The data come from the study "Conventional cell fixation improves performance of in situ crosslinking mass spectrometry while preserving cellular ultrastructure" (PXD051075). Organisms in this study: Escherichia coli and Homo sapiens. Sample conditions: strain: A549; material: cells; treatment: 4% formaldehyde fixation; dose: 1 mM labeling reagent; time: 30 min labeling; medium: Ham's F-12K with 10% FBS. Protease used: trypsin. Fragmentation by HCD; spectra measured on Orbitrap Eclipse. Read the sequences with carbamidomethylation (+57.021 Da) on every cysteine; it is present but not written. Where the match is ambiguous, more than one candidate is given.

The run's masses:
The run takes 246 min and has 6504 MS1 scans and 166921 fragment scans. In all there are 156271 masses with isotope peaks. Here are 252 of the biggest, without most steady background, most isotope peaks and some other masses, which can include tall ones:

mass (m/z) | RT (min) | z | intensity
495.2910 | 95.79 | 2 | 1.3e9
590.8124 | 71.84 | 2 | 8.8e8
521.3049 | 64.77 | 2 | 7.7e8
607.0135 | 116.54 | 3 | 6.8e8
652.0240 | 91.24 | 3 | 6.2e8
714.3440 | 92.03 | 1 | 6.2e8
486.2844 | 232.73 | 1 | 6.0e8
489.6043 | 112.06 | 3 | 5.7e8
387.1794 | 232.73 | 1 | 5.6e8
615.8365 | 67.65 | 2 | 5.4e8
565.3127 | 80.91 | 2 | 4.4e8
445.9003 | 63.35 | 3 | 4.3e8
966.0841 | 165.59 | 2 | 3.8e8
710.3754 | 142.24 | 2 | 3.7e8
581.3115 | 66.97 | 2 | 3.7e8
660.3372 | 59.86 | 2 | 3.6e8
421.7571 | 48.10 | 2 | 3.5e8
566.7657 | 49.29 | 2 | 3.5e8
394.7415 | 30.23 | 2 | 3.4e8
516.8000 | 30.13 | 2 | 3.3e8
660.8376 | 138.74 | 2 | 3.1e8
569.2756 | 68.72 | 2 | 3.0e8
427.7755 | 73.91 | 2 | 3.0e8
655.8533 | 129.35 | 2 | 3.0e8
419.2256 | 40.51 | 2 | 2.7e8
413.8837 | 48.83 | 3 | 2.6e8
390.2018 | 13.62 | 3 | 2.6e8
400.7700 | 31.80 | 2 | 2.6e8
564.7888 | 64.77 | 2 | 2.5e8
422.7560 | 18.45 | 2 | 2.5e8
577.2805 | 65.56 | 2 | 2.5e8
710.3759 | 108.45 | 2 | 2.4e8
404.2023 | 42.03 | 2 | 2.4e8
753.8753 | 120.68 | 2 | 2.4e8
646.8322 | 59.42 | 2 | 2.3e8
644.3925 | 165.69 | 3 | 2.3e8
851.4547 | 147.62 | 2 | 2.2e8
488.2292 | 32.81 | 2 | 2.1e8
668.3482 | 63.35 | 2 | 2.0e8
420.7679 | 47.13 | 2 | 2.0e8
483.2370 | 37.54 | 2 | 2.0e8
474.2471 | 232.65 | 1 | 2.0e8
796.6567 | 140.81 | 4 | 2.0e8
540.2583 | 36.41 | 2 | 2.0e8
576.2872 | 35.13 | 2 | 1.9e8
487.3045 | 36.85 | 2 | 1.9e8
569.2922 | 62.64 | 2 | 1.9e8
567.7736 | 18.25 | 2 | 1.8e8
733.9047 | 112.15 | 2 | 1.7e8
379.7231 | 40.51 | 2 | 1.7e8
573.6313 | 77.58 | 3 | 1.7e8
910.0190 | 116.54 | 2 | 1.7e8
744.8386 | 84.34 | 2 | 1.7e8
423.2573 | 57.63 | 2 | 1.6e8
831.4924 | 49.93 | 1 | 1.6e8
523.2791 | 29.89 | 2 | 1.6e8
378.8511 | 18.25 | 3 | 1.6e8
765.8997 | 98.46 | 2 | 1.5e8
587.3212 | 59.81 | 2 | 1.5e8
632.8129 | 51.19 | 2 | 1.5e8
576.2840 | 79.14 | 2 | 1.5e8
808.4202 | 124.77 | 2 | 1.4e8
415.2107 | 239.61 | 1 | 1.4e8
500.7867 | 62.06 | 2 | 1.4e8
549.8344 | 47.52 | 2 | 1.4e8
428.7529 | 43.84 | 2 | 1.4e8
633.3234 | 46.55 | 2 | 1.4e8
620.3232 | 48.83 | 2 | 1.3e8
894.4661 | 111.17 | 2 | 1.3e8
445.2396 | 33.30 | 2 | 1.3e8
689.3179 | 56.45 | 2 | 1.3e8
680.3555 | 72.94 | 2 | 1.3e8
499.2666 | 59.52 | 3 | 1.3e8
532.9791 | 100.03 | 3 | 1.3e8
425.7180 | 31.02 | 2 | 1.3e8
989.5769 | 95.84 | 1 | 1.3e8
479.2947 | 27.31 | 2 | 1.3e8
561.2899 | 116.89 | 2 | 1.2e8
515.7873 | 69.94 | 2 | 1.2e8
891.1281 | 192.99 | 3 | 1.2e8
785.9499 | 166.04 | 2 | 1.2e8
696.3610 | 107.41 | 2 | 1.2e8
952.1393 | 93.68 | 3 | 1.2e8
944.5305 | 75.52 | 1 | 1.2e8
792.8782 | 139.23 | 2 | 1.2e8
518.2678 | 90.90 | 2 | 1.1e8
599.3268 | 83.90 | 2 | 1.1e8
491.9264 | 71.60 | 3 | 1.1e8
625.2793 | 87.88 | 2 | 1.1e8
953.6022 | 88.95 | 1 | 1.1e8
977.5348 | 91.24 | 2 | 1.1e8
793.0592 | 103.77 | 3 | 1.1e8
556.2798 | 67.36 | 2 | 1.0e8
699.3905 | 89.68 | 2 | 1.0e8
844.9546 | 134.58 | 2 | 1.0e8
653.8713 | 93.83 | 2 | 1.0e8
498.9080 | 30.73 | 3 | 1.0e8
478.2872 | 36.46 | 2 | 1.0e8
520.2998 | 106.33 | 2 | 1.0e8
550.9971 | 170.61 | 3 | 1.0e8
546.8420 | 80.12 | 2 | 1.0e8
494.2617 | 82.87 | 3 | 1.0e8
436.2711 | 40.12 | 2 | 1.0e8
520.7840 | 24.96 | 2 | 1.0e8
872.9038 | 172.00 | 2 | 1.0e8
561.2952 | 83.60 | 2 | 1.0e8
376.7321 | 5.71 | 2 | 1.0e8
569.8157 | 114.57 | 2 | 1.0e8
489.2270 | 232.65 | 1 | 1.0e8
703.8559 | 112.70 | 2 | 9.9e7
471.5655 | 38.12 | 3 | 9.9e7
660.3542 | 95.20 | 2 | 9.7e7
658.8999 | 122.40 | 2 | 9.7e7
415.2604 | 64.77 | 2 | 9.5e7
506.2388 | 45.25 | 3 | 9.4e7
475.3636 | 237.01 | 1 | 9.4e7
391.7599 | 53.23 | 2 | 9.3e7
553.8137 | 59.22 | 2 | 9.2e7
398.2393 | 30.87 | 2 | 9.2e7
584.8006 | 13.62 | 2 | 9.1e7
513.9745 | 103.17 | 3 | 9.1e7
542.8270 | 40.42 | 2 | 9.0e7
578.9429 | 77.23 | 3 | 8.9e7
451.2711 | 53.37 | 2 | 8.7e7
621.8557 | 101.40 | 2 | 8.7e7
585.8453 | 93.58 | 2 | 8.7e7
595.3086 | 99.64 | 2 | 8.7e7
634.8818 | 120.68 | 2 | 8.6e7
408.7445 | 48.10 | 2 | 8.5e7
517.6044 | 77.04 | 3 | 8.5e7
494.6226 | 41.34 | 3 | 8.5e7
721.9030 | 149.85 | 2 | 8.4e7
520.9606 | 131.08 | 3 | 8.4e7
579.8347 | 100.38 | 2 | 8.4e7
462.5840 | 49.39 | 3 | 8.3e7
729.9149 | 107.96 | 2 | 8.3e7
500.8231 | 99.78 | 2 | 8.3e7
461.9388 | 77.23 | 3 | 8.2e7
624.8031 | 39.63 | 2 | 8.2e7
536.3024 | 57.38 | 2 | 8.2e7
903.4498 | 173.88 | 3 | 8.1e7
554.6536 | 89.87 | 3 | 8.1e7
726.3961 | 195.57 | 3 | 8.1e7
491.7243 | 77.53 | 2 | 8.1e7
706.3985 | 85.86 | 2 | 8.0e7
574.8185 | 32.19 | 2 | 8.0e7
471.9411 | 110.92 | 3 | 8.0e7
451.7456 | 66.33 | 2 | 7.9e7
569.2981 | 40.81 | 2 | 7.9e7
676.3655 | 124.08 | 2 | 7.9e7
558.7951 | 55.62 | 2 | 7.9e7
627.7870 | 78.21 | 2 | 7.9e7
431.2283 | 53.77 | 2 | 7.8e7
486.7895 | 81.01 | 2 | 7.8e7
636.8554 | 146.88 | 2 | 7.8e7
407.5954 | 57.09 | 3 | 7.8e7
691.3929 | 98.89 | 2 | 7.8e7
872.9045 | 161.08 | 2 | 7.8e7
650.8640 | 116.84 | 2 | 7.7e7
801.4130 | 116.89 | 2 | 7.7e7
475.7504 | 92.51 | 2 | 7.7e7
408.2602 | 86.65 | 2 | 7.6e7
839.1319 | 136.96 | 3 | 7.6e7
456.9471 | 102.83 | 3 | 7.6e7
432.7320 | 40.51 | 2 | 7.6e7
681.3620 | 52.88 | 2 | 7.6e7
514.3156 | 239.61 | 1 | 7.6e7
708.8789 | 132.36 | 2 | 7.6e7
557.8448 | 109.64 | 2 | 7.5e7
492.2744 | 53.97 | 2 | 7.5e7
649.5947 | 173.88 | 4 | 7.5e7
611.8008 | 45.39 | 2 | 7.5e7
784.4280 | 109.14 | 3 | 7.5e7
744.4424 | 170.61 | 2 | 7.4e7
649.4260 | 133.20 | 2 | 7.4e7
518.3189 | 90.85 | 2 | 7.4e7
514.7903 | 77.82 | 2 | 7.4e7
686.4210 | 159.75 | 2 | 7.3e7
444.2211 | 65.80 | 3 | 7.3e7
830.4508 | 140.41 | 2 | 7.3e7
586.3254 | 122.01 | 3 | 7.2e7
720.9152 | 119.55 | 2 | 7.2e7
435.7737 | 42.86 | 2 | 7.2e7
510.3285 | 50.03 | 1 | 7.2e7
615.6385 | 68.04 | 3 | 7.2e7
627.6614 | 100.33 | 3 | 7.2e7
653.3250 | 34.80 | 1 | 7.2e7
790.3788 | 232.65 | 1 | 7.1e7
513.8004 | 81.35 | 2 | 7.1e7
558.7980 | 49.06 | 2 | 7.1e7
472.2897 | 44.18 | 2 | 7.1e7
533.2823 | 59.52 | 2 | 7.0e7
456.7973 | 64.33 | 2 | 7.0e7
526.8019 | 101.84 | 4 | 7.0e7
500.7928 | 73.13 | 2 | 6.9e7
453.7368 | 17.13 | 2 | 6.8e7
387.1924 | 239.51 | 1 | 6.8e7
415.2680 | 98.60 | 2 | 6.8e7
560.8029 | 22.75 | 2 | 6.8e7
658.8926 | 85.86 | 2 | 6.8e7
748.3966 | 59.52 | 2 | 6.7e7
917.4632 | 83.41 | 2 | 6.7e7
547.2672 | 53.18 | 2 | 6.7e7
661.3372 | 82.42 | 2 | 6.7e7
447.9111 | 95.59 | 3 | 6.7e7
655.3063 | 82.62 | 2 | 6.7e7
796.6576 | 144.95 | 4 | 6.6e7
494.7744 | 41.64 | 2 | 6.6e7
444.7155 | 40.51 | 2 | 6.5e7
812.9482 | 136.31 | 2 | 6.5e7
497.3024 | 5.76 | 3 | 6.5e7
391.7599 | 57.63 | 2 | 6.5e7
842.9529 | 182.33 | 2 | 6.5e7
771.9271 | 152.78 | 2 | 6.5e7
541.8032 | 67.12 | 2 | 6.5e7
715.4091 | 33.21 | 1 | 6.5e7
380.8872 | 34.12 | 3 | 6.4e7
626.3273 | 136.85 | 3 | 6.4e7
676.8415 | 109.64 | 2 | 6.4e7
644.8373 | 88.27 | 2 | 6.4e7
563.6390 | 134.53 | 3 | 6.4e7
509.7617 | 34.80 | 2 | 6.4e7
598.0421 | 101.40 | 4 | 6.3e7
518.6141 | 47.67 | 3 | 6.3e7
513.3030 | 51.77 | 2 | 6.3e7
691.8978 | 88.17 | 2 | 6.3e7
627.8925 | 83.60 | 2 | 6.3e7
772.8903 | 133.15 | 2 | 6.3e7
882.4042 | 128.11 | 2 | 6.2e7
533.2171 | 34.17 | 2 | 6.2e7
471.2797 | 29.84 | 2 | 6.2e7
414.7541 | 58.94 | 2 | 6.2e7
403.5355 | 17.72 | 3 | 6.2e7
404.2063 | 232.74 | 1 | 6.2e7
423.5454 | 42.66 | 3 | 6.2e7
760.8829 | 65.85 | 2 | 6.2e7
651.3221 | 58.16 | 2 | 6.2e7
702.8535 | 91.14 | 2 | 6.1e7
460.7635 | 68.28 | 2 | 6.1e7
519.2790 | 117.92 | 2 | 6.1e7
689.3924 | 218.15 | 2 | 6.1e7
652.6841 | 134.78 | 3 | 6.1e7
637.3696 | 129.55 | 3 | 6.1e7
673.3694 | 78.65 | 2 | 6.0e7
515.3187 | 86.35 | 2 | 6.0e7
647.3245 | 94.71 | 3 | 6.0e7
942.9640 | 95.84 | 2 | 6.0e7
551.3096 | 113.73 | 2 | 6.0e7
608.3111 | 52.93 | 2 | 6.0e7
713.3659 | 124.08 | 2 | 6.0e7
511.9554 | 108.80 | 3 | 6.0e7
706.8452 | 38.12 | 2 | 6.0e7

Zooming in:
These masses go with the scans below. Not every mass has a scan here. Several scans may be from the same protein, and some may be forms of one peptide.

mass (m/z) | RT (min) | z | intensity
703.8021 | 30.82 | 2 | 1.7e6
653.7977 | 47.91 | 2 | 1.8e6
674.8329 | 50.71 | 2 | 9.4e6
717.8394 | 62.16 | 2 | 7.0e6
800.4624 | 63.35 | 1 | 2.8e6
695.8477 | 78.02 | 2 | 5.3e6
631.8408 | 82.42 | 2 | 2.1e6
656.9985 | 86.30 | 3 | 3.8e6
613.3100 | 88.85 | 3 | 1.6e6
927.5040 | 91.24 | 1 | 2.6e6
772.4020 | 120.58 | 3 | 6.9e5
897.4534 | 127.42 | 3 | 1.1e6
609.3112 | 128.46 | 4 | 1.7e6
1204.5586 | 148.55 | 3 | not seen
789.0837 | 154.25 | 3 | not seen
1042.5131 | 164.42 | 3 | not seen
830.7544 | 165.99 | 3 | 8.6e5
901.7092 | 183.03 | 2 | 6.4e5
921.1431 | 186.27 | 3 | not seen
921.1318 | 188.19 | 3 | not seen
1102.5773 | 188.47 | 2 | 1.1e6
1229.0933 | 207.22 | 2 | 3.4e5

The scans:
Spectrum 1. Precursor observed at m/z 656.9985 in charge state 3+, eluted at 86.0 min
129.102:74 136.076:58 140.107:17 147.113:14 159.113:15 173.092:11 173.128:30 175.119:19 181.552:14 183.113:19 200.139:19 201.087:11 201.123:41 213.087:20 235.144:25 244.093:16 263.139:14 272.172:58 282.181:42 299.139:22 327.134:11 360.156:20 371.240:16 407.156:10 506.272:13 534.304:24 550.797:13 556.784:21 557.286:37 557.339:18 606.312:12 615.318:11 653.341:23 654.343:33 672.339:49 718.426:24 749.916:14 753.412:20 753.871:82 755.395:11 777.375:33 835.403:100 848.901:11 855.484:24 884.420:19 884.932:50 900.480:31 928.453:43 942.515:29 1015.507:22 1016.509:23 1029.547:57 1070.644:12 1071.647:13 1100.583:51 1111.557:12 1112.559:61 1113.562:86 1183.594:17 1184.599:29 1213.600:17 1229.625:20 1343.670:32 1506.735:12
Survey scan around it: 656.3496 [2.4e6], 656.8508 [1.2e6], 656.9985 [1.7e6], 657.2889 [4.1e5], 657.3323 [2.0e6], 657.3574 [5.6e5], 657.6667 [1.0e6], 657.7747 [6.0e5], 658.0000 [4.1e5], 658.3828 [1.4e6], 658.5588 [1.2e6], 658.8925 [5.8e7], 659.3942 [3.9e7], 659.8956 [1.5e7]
Annotation: 175.12 y(1) +R, 272.17 y(2) +P, 371.24 y(3) +V, 534.30 y(4) +Y, 718.43 y(5) +K(prop), 855.48 y(6) +H, 942.52 y(7) +S, 1029.55 y(8) +S, 1100.58 y(9) +A, 550.80 y(9) 2+, 1229.63 y(10) +E, 615.32 y(10) 2+, 1343.67 y(11) +N, 672.34 y(11) 2+, 1506.74 y(12) +Y, 753.87 y(12) 2+, 835.40 y(13) 2+ +Y, 884.93 y(14) 2+ +V, 928.45 y(15) 2+ +S, 201.12 b(2) +IS, 506.27 y(8)-H2O 2+, 606.31 y(10)-H2O 2+, 183.11 b(2)-H2O, 282.18 b(3)-H2O, 173.13 a(2), 173.09 int EA-CO, 201.09 int EA, 235.14 int VY-CO, 244.09 int NE, 263.14 int VY, 299.14 int YY-CO, 327.13 int YY, 407.16 int YNE, 136.08 imm. Y
Suggested sequence: ISVYYNEASSHK(prop)YVPR
Probability: 0.90
Lower-ranked matches: nothing close
From: Tubulin beta-3 chain (TUBB3, Q13509)

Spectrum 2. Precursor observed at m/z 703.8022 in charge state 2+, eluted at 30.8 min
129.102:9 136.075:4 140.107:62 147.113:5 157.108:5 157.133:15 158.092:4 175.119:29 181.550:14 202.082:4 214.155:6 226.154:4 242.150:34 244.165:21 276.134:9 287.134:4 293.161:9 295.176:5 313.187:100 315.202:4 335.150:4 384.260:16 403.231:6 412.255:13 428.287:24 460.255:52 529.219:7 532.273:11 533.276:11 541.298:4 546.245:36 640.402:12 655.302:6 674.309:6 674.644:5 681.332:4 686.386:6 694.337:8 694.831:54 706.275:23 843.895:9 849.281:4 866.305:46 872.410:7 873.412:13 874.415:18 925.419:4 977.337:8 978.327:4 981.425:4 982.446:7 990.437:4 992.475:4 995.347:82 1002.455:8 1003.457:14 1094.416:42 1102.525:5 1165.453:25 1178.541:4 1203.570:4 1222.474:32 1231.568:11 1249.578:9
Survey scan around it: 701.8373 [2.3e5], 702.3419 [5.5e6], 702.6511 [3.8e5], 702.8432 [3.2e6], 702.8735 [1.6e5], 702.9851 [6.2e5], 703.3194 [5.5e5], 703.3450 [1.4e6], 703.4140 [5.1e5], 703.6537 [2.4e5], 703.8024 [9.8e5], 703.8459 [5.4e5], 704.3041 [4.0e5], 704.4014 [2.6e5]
Annotation: 175.12 y(1) +R, 335.15 y(2) +C, 546.25 y(4) +PN, 706.28 y(5) +C, 866.31 y(6) +C, 995.35 y(7) +E, 1094.42 y(8) +V, 1165.45 y(9) +A, 1222.47 y(10) +G, 242.15 b(2) +K(prop)G, 313.19 b(3) +A, 412.26 b(4) +V, 541.30 b(5) +E, 157.11 y(1)-H2O, 158.09 y(1)-NH3, 529.22 y(4)-NH3, 849.28 y(6)-NH3, 977.34 y(7)-H2O, 978.33 y(7)-NH3, 295.18 b(3)-H2O, 157.13 a(1), 214.16 a(2), 384.26 a(4)
Suggested sequence: K(prop)GAVECCPNCR
Probability: 0.90
Lower-ranked matches: nothing close
From: DnaJ homolog subfamily A member 1 (DNAJA1, P31689)

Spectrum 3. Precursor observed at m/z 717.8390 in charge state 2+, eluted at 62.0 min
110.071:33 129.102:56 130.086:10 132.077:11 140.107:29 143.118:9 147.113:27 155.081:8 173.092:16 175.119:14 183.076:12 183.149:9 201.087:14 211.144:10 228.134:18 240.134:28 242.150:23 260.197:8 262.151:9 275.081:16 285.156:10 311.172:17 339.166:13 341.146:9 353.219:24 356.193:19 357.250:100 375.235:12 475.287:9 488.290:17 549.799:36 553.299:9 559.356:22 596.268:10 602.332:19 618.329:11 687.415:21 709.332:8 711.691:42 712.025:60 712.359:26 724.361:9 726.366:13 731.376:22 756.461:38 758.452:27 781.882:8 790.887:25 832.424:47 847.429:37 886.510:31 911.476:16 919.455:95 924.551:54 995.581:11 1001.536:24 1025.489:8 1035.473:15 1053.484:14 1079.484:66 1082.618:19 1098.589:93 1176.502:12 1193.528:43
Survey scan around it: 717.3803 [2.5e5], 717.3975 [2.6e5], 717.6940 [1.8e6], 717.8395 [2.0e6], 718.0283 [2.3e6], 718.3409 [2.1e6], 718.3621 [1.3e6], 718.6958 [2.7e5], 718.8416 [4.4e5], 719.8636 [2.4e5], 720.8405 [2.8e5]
Annotation: 147.11 y(1) +K, 260.20 y(2) +I, 357.25 y(3) +P, 488.29 y(4) +M, 602.33 y(5) +N, 731.38 y(6) +E, 832.42 y(7) +T, 919.46 y(8) +S, 1079.48 y(9) +C, 1193.53 y(10) +N, 242.15 b(3) +AGL, 356.19 b(4) +N, 129.10 y(1)-H2O, 130.09 y(1)-NH3, 1176.50 y(10)-NH3, 339.17 b(4)-NH3, 709.33 prec-NH3 2+, 285.16 int GLN
Suggested sequence: AGLNCSTENMPIK
Probability: 0.99
Lower-ranked matches: nothing close
From: Eukaryotic translation initiation factor 2 subunit 1 (EIF2S1, P05198)
Apparently also in the isolation window: EAEKLESEHPDQAQAILSR (3+, m/z 717.69): 175.12 y(1), 201.09 b(2), 262.15 y(2), 375.24 y(3), 559.36 y(5), 687.42 y(6), 758.45 y(7), 886.51 y(8), 1001.54 y(9), 1053.48 b(9), 1098.59 y(10)

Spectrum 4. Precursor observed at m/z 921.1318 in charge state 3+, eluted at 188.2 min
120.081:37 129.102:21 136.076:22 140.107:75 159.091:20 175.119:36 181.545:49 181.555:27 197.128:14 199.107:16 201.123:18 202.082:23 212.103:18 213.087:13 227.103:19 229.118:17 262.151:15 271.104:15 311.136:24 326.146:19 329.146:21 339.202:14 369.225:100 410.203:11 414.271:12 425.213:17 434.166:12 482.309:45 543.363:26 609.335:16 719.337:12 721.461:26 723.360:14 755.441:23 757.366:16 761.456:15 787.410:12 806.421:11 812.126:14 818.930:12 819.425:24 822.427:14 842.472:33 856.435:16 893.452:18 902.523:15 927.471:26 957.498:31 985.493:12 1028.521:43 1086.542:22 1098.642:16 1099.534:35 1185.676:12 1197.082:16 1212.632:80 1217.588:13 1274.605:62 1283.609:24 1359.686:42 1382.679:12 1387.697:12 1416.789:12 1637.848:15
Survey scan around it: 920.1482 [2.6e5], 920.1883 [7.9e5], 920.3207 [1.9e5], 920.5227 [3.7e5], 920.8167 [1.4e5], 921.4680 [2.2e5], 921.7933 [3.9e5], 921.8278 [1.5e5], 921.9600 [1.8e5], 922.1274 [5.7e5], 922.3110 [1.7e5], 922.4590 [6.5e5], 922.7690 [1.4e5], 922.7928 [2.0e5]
Annotation: 175.12 y(1) +R, 369.23 y(3) +PP, 482.31 y(4) +I, 757.37 y(6) +CD, 856.44 y(7) +V, 927.47 y(8) +A, 202.08 b(2) +NS, 271.10 b(3)-H2O, 434.17 b(4)-H2O, 326.15 int PNN, 425.21 int PNNV, 609.34 int PNNVK(prop), 120.08 imm. F, 136.08 imm. Y, 159.09 imm. W
Suggested sequence: NSSYFVEWIPNNVK(prop)VAVCDIPPR picked at isotope +1
Probability: 0.40
Lower-ranked matches: nothing close
From: Tubulin beta-3 chain (TUBB3, Q13509) (or a close relative), if the peptide is right

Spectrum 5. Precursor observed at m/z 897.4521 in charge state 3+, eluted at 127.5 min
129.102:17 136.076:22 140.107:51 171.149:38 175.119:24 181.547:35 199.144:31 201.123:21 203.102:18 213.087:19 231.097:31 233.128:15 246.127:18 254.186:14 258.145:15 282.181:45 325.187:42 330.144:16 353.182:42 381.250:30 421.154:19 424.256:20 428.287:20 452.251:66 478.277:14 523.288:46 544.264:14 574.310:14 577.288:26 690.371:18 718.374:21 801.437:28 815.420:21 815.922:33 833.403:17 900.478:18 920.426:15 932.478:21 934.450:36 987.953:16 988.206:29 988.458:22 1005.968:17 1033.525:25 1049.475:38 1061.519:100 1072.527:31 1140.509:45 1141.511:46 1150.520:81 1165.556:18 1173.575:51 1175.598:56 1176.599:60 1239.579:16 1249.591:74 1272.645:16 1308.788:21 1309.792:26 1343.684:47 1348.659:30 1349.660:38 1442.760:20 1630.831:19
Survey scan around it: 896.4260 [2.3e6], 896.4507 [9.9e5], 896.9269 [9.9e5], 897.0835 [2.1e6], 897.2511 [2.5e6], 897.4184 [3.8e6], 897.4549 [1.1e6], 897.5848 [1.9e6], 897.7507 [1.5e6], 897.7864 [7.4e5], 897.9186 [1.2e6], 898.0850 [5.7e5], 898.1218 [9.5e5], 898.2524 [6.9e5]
Annotation: 175.12 y(1) +R, 718.37 y(6), 833.40 y(7) +D, 934.45 y(8) +T, 1049.48 y(9) +D, 1150.52 y(10) +T, 1249.59 y(11) +V, 1348.66 y(12) +V, 815.42 y(14) 2+ +PK(prop), 574.31 b(5), 801.44 b(7) +VQ, 932.48 b(8) +M, 1061.52 b(9) +E, 1033.53 a(9), 381.25 int PK(prop)V, 815.92 y(14) 2+ isotope, 1349.66 y(12) isotope
Suggested sequence: RGVFNVQMEPK(prop)VVTDTDETELAR
Probability: 0.90
Lower-ranked matches: nothing close
From: Eukaryotic translation initiation factor 2 subunit 1 (EIF2S1, P05198)

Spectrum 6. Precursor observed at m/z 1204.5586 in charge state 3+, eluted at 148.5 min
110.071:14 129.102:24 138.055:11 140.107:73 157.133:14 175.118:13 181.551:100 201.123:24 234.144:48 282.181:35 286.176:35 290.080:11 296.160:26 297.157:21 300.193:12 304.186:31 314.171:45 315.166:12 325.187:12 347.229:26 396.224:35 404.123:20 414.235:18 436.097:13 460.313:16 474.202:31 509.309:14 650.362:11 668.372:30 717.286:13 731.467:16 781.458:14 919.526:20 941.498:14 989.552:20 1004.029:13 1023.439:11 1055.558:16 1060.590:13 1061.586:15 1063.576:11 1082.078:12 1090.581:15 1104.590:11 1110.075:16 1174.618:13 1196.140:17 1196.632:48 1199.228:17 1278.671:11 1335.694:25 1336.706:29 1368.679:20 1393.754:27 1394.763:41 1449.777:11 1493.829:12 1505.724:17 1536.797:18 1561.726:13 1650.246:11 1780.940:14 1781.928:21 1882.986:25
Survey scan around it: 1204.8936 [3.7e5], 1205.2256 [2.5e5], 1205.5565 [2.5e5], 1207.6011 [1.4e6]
Annotation: 234.14 y(2) +SK, 347.23 y(3) +I, 460.31 y(4) +L, 731.47 y(7) +GTL, 919.53 y(9) +GM, 1063.58 y(11) +GS, 1278.67 y(14) +GGT, 1335.69 y(15) +G, 1110.08 y(23) 2+, 314.17 b(2) +K(prop)E, 474.20 b(3) +C, 717.29 b(5) +EN, 129.10 y(1)-H2O, 296.16 b(2)-H2O, 157.13 a(1), 286.18 a(2), 315.17 int SLGG, 404.12 int CEN, 436.10 int CDC, 110.07 imm. H, 1336.71 y(15) isotope
Suggested sequence: K(prop)ECENCDCLQGFQLTHSLGGGTGSGMGTLLISK
Probability: 0.40
Lower-ranked matches: nothing close
From: Tubulin beta-3 chain (TUBB3, Q13509), if the peptide is right

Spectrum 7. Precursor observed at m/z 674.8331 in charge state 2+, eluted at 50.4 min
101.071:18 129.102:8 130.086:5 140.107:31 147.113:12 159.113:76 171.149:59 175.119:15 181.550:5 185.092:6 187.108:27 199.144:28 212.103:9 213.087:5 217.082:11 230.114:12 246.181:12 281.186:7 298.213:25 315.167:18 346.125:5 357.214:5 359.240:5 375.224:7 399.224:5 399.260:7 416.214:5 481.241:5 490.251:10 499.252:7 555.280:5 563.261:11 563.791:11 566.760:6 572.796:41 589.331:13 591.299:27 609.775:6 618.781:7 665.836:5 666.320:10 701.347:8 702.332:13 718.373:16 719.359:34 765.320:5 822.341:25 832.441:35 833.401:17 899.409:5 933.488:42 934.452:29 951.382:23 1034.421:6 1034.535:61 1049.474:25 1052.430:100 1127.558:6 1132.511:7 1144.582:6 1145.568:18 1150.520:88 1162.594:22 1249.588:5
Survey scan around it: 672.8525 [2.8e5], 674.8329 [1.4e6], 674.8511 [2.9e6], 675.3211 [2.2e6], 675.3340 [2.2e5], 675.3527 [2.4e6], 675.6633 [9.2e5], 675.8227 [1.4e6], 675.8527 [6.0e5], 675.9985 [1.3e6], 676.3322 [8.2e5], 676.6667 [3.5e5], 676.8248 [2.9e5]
Compared with scan 5, the neutral mass is about 1341.68 Da lighter. Recurring here: scan 5's y(1), y(6), y(7), y(8), y(9), y(10) and y(11).
Annotation: 175.12 y(1) +R, 359.24 y(3) +LA, 589.33 y(5) +TE, 718.37 y(6) +E, 833.40 y(7) +D, 934.45 y(8) +T, 1049.47 y(9) +D, 1150.52 y(10) +T, 1249.59 y(11) +V, 199.14 b(2) +VV, 701.35 y(6)-NH3, 1132.51 y(10)-H2O, 566.76 y(10)-H2O 2+, 171.15 a(2), 666.32 prec-NH3 2+, 346.13 int TDE
Suggested sequence: VVTDTDETELAR
Probability: 0.99
Lower-ranked matches: nothing close
From: Eukaryotic translation initiation factor 2 subunit 1 (EIF2S1, P05198)
Apparently also in the isolation window: SVQTTLQTDEVK (2+, m/z 674.85): 147.11 y(1), 187.11 b(2), 246.18 y(2), 315.17 b(3), 375.22 y(3), 416.21 b(4), 490.25 y(4), 591.30 y(5), 719.36 y(6), 832.44 y(7), 933.49 y(8), 1034.54 y(9), 1162.59 y(10)

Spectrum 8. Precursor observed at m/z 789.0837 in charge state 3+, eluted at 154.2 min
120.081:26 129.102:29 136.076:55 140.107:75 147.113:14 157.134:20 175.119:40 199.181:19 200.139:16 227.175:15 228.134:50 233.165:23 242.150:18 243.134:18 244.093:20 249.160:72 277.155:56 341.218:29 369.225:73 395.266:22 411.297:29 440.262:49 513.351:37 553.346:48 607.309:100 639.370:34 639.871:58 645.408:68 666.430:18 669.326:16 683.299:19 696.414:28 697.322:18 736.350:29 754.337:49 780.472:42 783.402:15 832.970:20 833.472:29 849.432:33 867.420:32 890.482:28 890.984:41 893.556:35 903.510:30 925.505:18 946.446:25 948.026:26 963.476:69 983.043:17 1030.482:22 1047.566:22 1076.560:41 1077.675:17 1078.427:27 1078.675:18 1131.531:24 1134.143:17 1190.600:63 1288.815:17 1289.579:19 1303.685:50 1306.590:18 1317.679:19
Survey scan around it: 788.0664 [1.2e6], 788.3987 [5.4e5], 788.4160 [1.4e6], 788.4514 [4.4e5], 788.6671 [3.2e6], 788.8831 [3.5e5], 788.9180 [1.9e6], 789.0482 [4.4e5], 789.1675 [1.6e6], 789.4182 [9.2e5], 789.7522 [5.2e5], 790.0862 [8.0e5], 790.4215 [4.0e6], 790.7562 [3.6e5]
Annotation: 175.12 y(1) +R, 369.23 y(3) +PP, 440.26 y(4) +A, 553.35 y(5) +I, 666.43 y(6) +L, 780.47 y(7) +N, 893.56 y(8) +I, 1077.68 y(9) +K(prop), 925.51 y(16) 2+, 242.15 b(3) +AGL, 1078.43 b(10), 783.40 prec-NH3 3+, 341.22 int INL, 395.27 int PIK(prop), 411.30 int IK(prop)I, 1078.68 y(9) isotope
Suggested sequence: AGLNCSTENMPIK(prop)INLIAPPR
Probability: 0.90
Lower-ranked matches: nothing close
From: Eukaryotic translation initiation factor 2 subunit 1 (EIF2S1, P05198)

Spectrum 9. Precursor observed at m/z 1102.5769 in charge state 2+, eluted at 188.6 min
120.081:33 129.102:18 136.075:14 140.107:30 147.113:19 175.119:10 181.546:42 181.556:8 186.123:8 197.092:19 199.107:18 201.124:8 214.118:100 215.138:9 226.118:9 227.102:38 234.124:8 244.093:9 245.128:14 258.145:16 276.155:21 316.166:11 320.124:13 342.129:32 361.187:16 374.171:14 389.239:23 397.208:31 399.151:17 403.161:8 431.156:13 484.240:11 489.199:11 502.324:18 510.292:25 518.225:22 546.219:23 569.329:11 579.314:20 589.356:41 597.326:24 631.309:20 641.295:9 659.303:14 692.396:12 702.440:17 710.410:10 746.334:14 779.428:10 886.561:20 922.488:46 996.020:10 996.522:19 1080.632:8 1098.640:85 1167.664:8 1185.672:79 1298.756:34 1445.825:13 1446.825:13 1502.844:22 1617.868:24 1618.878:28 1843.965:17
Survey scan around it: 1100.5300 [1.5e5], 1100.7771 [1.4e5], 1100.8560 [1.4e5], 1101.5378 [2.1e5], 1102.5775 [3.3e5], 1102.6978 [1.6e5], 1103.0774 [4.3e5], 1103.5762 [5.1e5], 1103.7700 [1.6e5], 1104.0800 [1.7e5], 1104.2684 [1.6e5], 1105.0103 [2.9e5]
Annotation: 147.11 y(1) +K, 276.16 y(2) +E, 389.24 y(3) +L, 502.32 y(4) +L, 589.36 y(5) +S, 702.44 y(6) +L, 886.56 y(7) +K(prop), 1098.64 y(9) +PD, 1185.67 y(10) +S, 1298.76 y(11) +L, 1445.83 y(12) +F, 1502.84 y(13) +G, 1617.87 y(14) +N(deam), 1843.97 y(16) +PE, 922.49 y(16) 2+, 996.02 y(17) 2+ +F, 214.12 b(2) +VN, 361.19 b(3) +F, 129.10 y(1)-H2O, 258.15 y(2)-H2O, 1080.63 y(9)-H2O, 1167.66 y(10)-H2O, 197.09 b(2)-NH3, 186.12 a(2), 199.11 int PE-CO, 201.12 int LS, 227.10 int PE, 245.13 int FP, 320.12 int N(deam)GF, 342.13 int PEN(deam), 374.17 int FPE, 397.21 int PDK(prop), 399.15 int PEN(deam)G, 484.24 int SPDK(prop), 489.20 int FPEN(deam), 510.29 int PDK(prop)L, 546.22 int PEN(deam)GF, 597.33 int PDK(prop)LS, 659.30 int PEN(deam)GFL, 710.41 int PDK(prop)LSL, 120.08 imm. F, 996.52 y(17) 2+ isotope, 1446.83 y(12) isotope, 1618.88 y(14) isotope
Suggested sequence: VNFPEN(deam)GFLSPDK(prop)LSLLEK
Probability: 0.90
Lower-ranked matches: nothing close
From: DnaJ homolog subfamily A member 1 (DNAJA1, P31689)

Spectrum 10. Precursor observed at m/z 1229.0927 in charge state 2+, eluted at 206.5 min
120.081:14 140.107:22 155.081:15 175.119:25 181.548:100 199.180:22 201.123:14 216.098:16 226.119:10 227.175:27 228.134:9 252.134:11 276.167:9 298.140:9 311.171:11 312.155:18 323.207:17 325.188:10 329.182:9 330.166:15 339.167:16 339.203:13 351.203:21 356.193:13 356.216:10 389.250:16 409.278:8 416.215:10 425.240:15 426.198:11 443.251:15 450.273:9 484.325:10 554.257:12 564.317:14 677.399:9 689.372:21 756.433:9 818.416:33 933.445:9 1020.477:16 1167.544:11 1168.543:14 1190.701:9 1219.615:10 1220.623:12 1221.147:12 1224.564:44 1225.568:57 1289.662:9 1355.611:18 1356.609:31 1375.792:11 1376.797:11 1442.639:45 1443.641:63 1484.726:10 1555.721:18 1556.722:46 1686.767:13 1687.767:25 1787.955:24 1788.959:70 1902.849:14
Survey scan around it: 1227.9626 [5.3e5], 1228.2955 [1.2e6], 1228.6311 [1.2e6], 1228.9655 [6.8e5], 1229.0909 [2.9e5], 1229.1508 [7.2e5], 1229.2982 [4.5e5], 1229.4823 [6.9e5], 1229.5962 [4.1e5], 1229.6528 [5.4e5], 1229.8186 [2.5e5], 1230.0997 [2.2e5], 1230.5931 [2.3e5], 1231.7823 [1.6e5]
Annotation: 175.12 y(1) +R, 276.17 y(2) +T, 389.25 y(3) +L, 689.37 y(6) +GGW, 818.42 y(7) +E, 933.45 y(8) +D, 1020.48 y(9) +S, 1167.54 y(10) +F, 1224.56 y(11) +G, 1355.61 y(12) +M, 1442.64 y(13) +S, 1555.72 y(14) +L, 1686.77 y(15) +M, 227.18 b(2) +LI, 356.22 b(3) +E, 443.25 b(4) +S, 425.24 b(4)-H2O, 199.18 a(2), 311.17 int LSQ-H2O, 312.16 int IES-H2O, 329.18 int LSQ, 330.17 int IES, 416.22 int SLSQ, 120.08 imm. F, 1168.54 y(10) isotope, 1225.57 y(11) isotope, 1443.64 y(13) isotope, 1687.77 y(15) isotope
Suggested sequence: LIESLSQMLSMGFSDEGGWLTR
Probability: 0.99
Lower-ranked matches: nothing close
From: Sequestosome-1 (SQSTM1, Q13501)

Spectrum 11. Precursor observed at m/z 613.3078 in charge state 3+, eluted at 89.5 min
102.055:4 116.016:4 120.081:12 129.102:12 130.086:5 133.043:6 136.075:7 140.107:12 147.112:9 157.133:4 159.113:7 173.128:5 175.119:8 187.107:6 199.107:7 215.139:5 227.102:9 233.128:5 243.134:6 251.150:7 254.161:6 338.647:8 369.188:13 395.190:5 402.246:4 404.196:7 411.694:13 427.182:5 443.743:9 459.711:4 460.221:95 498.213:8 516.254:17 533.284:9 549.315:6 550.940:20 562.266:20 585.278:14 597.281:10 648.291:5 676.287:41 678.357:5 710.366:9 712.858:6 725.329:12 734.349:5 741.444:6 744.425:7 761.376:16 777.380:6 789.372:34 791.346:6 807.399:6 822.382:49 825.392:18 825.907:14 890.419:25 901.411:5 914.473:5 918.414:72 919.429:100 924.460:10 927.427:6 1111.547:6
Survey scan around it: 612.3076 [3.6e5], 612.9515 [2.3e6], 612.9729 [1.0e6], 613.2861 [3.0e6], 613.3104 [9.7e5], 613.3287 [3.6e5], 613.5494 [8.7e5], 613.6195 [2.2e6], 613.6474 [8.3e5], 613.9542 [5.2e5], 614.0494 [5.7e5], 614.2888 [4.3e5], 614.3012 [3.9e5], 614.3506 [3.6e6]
Annotation: 147.11 y(1) +K, 927.43 y(7), 1111.55 y(8) +K(prop), 712.86 y(11) 2+ +EAI, 777.38 y(12) 2+ +E, 825.91 y(13) 2+ +P, 550.94 y(13) 3+, 187.11 b(2) +VS, 129.10 y(1)-H2O, 130.09 y(1)-NH3, 395.19 b(4)-H2O, 159.11 a(2), 102.06 imm. E, 120.08 imm. F, 133.04 imm. C(cam)
Suggested sequence: VSPEEAIK(prop)CEDKFTK picked at isotope +1
Probability: 0.30
Lower-ranked matches: VSPEEAIKCEDK(prop)FTK picked at isotope +1 (0.10)
The doubt is over which residue is modified.
From: Eukaryotic translation initiation factor 2 subunit 1 (EIF2S1, P05198), if the peptide is right

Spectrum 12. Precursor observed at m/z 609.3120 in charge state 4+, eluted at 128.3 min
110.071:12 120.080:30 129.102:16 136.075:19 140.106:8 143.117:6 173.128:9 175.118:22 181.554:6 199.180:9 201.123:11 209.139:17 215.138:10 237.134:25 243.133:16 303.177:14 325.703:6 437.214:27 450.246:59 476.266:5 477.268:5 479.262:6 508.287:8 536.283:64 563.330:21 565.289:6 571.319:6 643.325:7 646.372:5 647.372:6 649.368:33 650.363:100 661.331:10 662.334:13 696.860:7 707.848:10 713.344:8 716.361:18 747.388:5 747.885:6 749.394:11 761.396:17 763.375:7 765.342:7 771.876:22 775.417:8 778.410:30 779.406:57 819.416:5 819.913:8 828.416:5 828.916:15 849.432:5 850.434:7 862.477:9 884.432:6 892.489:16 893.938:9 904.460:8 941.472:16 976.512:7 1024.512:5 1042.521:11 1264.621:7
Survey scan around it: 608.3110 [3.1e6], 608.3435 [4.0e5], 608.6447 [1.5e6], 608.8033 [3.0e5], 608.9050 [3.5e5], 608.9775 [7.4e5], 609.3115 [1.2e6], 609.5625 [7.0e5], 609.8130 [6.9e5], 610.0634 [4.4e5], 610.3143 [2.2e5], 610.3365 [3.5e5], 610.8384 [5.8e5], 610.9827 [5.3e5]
Annotation: 175.12 y(1) +R, 303.18 y(2) +Q, 450.25 y(3) +F, 563.33 y(4) +L, 650.36 y(5) +S, 779.41 y(6) +E, 892.49 y(7) +L, 1264.62 y(10) +DEQ, 696.86 y(11) 2+ +K, 747.39 y(12) 2+ +T, 828.92 y(13) 2+ +Y, 237.13 b(2) +HV, 437.21 b(4) +AE, 536.28 b(5) +V, 649.37 b(6) +L, 778.41 b(7) +E, 941.47 b(8) +Y, 1042.52 b(9) +T, 643.33 b(11) 2+ +KD, 707.85 b(12) 2+ +E, 771.88 b(13) 2+ +Q, 828.42 b(14) 2+ +L, 662.33 b(17) 3+ +ESL, 761.40 y(6)-H2O, 1024.51 b(9)-H2O, 819.42 b(14)-H2O 2+, 884.43 b(15)-NH3 2+, 209.14 a(2), 508.29 a(5), 173.13 int SL-CO, 201.12 int SL, 215.14 int LE-CO, 243.13 int LE, 110.07 imm. H, 120.08 imm. F, 136.08 imm. Y, 747.89 y(12) 2+ isotope, 819.91 b(14)-H2O 2+ isotope
Suggested sequence: HVAEVLEYTKDEQLESLFQR
Probability: 0.99
Lower-ranked matches: nothing close
From: Eukaryotic translation initiation factor 2 subunit 1 (EIF2S1, P05198)

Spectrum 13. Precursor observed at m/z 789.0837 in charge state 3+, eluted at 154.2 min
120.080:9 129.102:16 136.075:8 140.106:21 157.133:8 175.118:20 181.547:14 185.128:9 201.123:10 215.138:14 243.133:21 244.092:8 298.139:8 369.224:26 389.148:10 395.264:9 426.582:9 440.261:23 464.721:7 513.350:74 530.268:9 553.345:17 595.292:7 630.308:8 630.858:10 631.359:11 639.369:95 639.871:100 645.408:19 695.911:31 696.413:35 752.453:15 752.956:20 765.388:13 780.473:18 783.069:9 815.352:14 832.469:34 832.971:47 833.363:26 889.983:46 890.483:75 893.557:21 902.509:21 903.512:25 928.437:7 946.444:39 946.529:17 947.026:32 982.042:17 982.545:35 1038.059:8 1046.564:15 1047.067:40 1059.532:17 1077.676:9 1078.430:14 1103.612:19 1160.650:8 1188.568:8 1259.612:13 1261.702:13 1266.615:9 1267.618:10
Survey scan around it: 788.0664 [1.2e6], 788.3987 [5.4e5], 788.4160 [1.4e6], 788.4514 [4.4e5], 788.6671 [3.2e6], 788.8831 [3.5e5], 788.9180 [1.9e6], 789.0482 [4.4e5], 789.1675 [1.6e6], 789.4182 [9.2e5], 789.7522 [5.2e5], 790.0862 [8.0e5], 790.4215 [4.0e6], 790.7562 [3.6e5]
Annotation: 175.12 y(1) +R, 369.22 y(3) +PP, 440.26 y(4) +A, 553.35 y(5) +I, 780.47 y(7) +NL, 893.56 y(8) +I, 1077.68 y(9) +K(prop), 1078.43 b(10)
Suggested sequence: AGLNCSTENMPIK(prop)INLIAPPR
Probability: 0.40
Lower-ranked matches: nothing close
From: Eukaryotic translation initiation factor 2 subunit 1 (EIF2S1, P05198), if the peptide is right

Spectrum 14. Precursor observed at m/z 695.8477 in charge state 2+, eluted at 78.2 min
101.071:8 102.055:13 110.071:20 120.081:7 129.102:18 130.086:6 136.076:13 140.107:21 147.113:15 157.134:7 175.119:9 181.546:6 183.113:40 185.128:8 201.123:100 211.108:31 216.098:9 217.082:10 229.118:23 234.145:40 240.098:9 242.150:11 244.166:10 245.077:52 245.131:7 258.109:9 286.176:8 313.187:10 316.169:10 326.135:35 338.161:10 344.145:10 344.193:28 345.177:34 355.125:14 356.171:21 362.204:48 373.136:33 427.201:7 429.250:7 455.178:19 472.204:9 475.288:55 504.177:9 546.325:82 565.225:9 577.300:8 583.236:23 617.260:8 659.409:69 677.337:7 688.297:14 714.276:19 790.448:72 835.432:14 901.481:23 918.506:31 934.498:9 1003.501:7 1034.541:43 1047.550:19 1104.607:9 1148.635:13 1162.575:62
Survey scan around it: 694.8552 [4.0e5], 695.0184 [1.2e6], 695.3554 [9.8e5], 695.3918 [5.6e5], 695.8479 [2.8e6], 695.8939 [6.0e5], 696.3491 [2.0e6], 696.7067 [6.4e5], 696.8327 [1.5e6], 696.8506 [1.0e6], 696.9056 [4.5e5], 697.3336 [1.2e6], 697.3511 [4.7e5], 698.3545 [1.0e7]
Annotation: 147.11 y(1) +K, 234.15 y(2) +S, 362.20 y(3) +Q, 475.29 y(4) +I, 546.33 y(5) +A, 659.41 y(6) +L, 790.45 y(7) +M, 918.51 y(8) +Q, 1047.55 y(9) +E, 1162.58 y(10) +D, 229.12 b(2) +EV, 344.15 b(3) +D, 129.10 y(1)-H2O, 130.09 y(1)-NH3, 344.19 y(3)-H2O, 345.18 y(3)-NH3, 901.48 y(8)-NH3, 211.11 b(2)-H2O, 326.14 b(3)-H2O, 455.18 b(4)-H2O, 583.24 b(5)-H2O, 714.28 b(6)-H2O, 102.06 a(1), 201.12 a(2), 157.13 int LA-CO, 185.13 int LA, 216.10 int QS, 217.08 int DE-CO, 240.10 int EQ-H2O, 242.15 int IQ, 245.08 int DE, 245.13 int ML, 258.11 int EQ, 313.19 int AIQ, 316.17 int MLA, 355.13 int DEQ-H2O, 373.14 int DEQ, 429.25 int MLAI, 472.20 int VDEQ, 504.18 int DEQM, 101.07 imm. Q
Suggested sequence: EVDEQMLAIQSK
Probability: 0.99
Lower-ranked matches: nothing close
From: Tubulin beta-3 chain (TUBB3, Q13509) (or a close relative)

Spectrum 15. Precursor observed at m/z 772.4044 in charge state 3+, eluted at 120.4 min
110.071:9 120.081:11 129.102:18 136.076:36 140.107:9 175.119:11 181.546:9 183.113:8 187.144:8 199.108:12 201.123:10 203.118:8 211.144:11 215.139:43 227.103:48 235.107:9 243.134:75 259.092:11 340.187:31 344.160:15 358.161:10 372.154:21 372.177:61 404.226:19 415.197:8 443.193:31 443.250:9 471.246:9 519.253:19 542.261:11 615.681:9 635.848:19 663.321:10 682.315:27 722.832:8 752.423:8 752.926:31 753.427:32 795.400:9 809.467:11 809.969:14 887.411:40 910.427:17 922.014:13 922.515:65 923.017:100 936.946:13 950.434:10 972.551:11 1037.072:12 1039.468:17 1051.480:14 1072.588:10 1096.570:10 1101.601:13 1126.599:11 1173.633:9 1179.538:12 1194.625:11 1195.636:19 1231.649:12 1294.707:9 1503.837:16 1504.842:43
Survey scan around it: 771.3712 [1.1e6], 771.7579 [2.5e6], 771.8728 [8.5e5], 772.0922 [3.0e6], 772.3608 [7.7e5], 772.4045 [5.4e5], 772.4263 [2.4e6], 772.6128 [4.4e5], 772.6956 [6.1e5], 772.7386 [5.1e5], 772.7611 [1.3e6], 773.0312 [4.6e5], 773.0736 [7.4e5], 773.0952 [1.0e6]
Annotation: 175.12 y(1) +R, 404.23 y(4) +GAT, 519.25 y(5) +N(deam), 682.32 y(6) +Y, 795.40 y(7) +L, 910.43 y(8) +D, 1039.47 y(9) +E, 110.07 imm. H, 136.08 imm. Y
Suggested sequence: GKNVVHQLSVTLEDLYN(deam)GATR
Probability: 0.90
Lower-ranked matches: nothing close
From: DnaJ homolog subfamily A member 1 (DNAJA1, P31689)

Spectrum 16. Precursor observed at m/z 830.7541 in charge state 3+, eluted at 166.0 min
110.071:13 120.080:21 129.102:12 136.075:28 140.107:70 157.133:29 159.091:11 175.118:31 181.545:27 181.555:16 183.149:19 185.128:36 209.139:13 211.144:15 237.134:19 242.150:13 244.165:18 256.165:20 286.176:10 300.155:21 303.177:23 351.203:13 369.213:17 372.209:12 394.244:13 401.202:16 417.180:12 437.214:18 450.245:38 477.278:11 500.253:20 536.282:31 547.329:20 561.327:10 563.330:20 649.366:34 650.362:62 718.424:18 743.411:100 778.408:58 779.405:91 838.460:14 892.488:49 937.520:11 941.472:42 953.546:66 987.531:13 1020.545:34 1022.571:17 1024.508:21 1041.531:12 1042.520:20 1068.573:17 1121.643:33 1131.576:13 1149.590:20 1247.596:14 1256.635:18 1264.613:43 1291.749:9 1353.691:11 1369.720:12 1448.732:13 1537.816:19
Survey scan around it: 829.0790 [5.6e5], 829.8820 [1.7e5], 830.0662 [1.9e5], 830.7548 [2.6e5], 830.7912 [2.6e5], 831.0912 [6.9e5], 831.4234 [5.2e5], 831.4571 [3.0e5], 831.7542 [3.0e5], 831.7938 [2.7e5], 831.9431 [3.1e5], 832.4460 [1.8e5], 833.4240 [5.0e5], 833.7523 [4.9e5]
Against scan 12, the neutral mass is about 56.02 Da heavier. Recurring here: scan 12's y(1), y(2), y(3), y(4), y(5), y(6), y(7) and y(10).
Annotation: 175.12 y(1) +R, 303.18 y(2) +Q, 450.25 y(3) +F, 563.33 y(4) +L, 650.36 y(5) +S, 779.41 y(6) +E, 892.49 y(7) +L, 1020.55 y(8) +Q, 1149.59 y(9) +E, 1264.61 y(10) +D, 1448.73 y(11) +K(prop), 237.13 b(2) +HV, 437.21 b(4) +AE, 536.28 b(5) +V, 649.37 b(6) +L, 778.41 b(7) +E, 941.47 b(8) +Y, 1042.52 b(9) +T, 1131.58 y(9)-H2O, 1247.60 y(10)-NH3, 1024.51 b(9)-H2O, 209.14 a(2), 242.15 int QL, 286.18 int TK(prop), 300.16 int K(prop)D, 401.20 int TK(prop)D, 110.07 imm. H, 120.08 imm. F, 136.08 imm. Y
Suggested sequence: HVAEVLEYTK(prop)DEQLESLFQR
Probability: 0.90
Lower-ranked matches: nothing close
From: Eukaryotic translation initiation factor 2 subunit 1 (EIF2S1, P05198)

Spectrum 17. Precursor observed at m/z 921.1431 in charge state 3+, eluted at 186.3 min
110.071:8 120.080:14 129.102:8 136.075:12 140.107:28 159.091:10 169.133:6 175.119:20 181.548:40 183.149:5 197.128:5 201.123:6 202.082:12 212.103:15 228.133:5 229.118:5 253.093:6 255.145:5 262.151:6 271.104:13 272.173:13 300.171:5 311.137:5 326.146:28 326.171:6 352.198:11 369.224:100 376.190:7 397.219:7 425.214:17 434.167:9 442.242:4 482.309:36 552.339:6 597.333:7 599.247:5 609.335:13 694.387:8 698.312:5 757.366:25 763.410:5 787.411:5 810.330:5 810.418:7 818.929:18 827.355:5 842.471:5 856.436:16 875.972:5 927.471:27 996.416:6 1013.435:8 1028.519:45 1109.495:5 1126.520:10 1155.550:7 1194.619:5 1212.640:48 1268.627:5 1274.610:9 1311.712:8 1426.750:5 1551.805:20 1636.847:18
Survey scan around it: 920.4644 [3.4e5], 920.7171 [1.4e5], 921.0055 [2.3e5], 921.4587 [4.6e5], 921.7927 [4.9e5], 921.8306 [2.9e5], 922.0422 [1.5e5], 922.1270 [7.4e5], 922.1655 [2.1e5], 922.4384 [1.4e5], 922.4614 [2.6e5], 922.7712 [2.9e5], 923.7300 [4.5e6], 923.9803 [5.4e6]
Annotation: 175.12 y(1) +R, 272.17 y(2) +P, 369.22 y(3) +P, 482.31 y(4) +I, 597.33 y(5) +D, 757.37 y(6) +C, 856.44 y(7) +V, 927.47 y(8) +A, 202.08 b(2) +NS, 599.25 b(5) +SYF, 698.31 b(6) +V, 827.36 b(7) +E, 1013.44 b(8) +W, 1126.52 b(9) +I, 255.15 y(2)-NH3, 352.20 y(3)-NH3, 271.10 b(3)-H2O, 434.17 b(4)-H2O, 810.33 b(7)-NH3, 996.42 b(8)-NH3, 1109.50 b(9)-NH3, 201.12 int VE-CO, 212.10 int PN, 229.12 int VE, 300.17 int WI, 311.14 int YF, 326.15 int PNN, 326.17 int DIP, 425.21 int PNNV, 609.34 int PNNVK(prop), 120.08 imm. F, 136.08 imm. Y, 159.09 imm. W
Suggested sequence: NSSYFVEWIPNNVK(prop)VAVCDIPPR picked at isotope +1
Probability: 0.75
Lower-ranked matches: NSSYFVEWIPNN(deam)VK(prop)VAVCDIPPR (0.05)
The extra dalton could be deamidation or an isotope peak.
From: Tubulin beta-3 chain (TUBB3, Q13509) (or a close relative)

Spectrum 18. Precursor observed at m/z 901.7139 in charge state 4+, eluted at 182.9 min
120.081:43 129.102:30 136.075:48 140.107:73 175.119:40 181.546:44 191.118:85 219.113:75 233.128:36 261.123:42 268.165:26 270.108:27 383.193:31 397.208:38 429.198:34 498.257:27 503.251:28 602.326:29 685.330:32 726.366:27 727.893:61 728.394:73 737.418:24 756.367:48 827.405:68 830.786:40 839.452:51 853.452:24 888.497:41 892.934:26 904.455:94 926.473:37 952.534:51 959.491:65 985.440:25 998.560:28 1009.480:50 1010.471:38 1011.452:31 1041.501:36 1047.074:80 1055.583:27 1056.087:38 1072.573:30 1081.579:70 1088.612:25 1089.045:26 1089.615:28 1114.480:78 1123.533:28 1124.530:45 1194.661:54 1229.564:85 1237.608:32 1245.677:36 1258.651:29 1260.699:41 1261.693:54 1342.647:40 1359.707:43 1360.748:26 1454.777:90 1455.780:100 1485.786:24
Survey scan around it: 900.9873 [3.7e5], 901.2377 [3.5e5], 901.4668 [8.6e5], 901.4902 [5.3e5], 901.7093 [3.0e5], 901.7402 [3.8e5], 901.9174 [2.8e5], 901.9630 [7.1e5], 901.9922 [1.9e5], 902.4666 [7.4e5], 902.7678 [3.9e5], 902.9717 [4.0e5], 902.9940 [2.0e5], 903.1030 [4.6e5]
Annotation: 175.12 y(1) +R, 1047.07 y(18) 2+, 685.33 b(6), 429.20 b(8) 2+ +GD, 985.44 b(9) +Q, 1114.48 b(10) +E, 120.08 imm. F
Suggested sequence: ITFHGEGDQEPGLEPGDIIIVLDQK(prop)DHAVFTR picked at isotope +1
Probability: 0.40
Lower-ranked matches: nothing close
From: DnaJ homolog subfamily A member 1 (DNAJA1, P31689), if the peptide is right

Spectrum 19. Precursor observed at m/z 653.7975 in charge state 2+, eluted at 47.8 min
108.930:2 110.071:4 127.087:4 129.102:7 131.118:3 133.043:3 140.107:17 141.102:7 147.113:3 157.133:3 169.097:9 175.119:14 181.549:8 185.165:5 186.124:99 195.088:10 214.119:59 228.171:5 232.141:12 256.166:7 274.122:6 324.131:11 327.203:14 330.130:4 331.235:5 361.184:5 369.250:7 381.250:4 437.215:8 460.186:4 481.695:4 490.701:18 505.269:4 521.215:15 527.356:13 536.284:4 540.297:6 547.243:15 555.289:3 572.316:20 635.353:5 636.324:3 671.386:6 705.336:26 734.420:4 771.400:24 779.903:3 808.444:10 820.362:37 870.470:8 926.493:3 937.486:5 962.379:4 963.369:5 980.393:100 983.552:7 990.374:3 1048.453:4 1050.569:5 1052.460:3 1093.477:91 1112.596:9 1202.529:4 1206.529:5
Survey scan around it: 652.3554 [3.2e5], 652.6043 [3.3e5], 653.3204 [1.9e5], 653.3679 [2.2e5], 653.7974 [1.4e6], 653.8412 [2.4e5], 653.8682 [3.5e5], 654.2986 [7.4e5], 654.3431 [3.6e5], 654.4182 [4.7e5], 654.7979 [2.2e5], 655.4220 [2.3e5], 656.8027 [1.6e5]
Annotation: 175.12 y(1) +R, 232.14 y(2) +G, 361.18 y(3) +E, 521.22 y(4) +C, 705.34 y(5) +K(prop), 820.36 y(6) +D, 980.39 y(7) +C, 490.70 y(7) 2+, 1093.48 y(8) +I, 547.24 y(8) 2+, 214.12 b(2) +NV, 327.20 b(3) +I, 962.38 y(7)-H2O, 963.37 y(7)-NH3, 481.70 y(7)-H2O 2+, 186.12 a(2), 274.12 int IC, 460.19 int CDK(prop), 133.04 imm. C(cam)
Suggested sequence: NVICDK(prop)CEGR
Probability: 0.90
Lower-ranked matches: nothing close
From: DnaJ homolog subfamily A member 1 (DNAJA1, P31689)

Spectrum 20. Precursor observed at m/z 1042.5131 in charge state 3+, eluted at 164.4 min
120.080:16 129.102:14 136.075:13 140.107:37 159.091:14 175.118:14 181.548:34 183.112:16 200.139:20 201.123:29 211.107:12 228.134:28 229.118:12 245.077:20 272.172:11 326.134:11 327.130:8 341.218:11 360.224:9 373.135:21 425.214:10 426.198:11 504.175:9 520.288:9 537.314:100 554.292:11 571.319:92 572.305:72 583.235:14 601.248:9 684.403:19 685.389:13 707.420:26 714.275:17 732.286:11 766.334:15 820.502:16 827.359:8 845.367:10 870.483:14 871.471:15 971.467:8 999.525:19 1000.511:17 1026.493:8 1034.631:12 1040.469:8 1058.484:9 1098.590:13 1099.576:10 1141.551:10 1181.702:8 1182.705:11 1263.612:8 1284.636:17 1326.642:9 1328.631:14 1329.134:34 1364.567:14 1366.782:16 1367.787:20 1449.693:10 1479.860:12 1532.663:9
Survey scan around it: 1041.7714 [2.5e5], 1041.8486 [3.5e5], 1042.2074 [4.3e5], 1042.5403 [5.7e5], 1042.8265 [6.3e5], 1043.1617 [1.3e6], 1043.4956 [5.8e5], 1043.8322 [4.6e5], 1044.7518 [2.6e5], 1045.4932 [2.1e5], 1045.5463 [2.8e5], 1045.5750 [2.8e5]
Annotation: 360.22 y(3) +NVK, 571.32 y(5) +PN, 684.40 y(6) +I, 870.48 y(7) +W, 999.53 y(8) +E, 1098.59 y(9) +V, 229.12 b(2) +EV, 601.25 b(5) +DEQ, 732.29 b(6) +M, 845.37 b(7) +L, 1058.48 b(9) +NV, 129.10 y(1)-H2O, 554.29 y(5)-NH3, 211.11 b(2)-H2O, 326.13 b(3)-H2O, 583.24 b(5)-H2O, 714.28 b(6)-H2O, 827.36 b(7)-H2O, 1040.47 b(9)-H2O, 201.12 a(2), 373.14 int DEQ, 425.21 int PNNV, 504.18 int DEQM, 120.08 imm. F, 136.08 imm. Y, 159.09 imm. W
Suggested sequence: EVDEQMLNVQNKNSSYFVEWIPNNVK picked at isotope +1
Probability: 0.75
Lower-ranked matches: EVDEQMLAIQSK(prop)NSSYFVEWIPNNVK picked at isotope +1 (0.15)
Different peptides fit this precursor.
From: Tubulin beta chain (TUBB, P07437) (or a close relative), if the peptide is right

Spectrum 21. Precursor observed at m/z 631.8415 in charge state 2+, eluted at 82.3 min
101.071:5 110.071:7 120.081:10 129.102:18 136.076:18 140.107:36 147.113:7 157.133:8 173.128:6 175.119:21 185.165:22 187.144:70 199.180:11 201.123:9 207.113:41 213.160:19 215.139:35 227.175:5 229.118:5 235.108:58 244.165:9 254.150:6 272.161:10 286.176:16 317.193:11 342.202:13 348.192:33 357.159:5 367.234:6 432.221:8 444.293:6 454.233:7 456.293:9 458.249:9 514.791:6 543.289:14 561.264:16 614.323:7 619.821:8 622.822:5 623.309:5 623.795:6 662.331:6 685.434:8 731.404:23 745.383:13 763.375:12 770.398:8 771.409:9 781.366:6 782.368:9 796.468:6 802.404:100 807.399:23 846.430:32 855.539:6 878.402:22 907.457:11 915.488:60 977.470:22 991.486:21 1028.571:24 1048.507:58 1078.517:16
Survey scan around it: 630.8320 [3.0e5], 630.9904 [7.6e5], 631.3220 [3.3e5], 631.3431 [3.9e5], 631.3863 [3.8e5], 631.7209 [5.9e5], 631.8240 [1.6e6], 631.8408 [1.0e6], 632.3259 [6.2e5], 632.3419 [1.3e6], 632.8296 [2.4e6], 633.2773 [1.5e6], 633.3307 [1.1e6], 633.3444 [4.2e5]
Annotation: 175.12 y(1) +R, 317.19 y(3) +AA, 432.22 y(4) +D, 561.26 y(5) +E, 745.38 y(6) +K(prop), 802.40 y(7) +G, 915.49 y(8) +L, 458.25 y(8) 2+, 1028.57 y(9) +L, 514.79 y(9) 2+, 235.11 b(2) +AY, 348.19 b(3) +L, 207.11 a(2), 136.08 imm. Y
Suggested sequence: AYLLGK(prop)EDAAR
Probability: 0.90
Lower-ranked matches: nothing close
From: Sequestosome-1 (SQSTM1, Q13501)

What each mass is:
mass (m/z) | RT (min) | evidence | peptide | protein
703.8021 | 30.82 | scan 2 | K(prop)GAVECCPNCR | DNAJA1
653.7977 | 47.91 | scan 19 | NVICDK(prop)CEGR | DNAJA1
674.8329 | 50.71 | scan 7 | VVTDTDETELAR | EIF2S1
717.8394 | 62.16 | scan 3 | AGLNCSTENMPIK | EIF2S1
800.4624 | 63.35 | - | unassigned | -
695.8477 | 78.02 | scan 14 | EVDEQMLAIQSK | TUBB3 (or a close relative)
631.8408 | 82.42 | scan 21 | AYLLGK(prop)EDAAR | SQSTM1
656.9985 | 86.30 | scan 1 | ISVYYNEASSHK(prop)YVPR | TUBB3
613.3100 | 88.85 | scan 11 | VSPEEAIK(prop)CEDKFTK picked at isotope +1 (only a guess) | EIF2S1, if the peptide is right
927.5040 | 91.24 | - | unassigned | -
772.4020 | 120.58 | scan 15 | GKNVVHQLSVTLEDLYN(deam)GATR | DNAJA1
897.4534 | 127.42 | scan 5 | RGVFNVQMEPK(prop)VVTDTDETELAR | EIF2S1
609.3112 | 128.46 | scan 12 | HVAEVLEYTKDEQLESLFQR | EIF2S1
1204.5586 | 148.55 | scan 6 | K(prop)ECENCDCLQGFQLTHSLGGGTGSGMGTLLISK (only a guess) | TUBB3, if the peptide is right
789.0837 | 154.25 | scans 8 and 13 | AGLNCSTENMPIK(prop)INLIAPPR | EIF2S1
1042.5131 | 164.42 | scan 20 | EVDEQMLNVQNKNSSYFVEWIPNNVK picked at isotope +1 (uncertain) | TUBB (or a close relative), if the peptide is right
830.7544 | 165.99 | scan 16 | HVAEVLEYTK(prop)DEQLESLFQR | EIF2S1
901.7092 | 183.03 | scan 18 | ITFHGEGDQEPGLEPGDIIIVLDQK(prop)DHAVFTR picked at isotope +1 (only a guess) | DNAJA1, if the peptide is right
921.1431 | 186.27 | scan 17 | NSSYFVEWIPNNVK(prop)VAVCDIPPR picked at isotope +1 (uncertain) | TUBB3 (or a close relative)
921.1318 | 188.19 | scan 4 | NSSYFVEWIPNNVK(prop)VAVCDIPPR picked at isotope +1 (only a guess) | TUBB3 (or a close relative), if the peptide is right
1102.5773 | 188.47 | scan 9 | VNFPEN(deam)GFLSPDK(prop)LSLLEK | DNAJA1
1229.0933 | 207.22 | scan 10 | LIESLSQMLSMGFSDEGGWLTR | SQSTM1

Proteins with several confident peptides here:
- Scans 1, 14 and 17: 3 peptides of Tubulin beta-3 chain (TUBB3, Q13509). These scans cover residues 47-62 and 325-359 of its 450 residues. 2 of the peptides could also come from a close relative. Scans 4 and 6 may belong here too.
- Scans 2, 9, 15 and 19: 4 peptides of DnaJ homolog subfamily A member 1 (DNAJA1, P31689). These scans cover residues 104-124, 131-140, 144-154 and 326-344 of its 397 residues. Scan 18 may belong here too.
- Scans 3, 5, 7, 8, 12 and 16: 5 peptides of Eukaryotic translation initiation factor 2 subunit 1 (EIF2S1, P05198). These scans cover residues 114-133, 214-234 and 266-288 of its 315 residues. Scans 11 and 13 may belong here too.
- Scans 10 and 21: 2 peptides of Sequestosome-1 (SQSTM1, Q13501). These scans cover residues 8-18 and 394-415 of its 440 residues.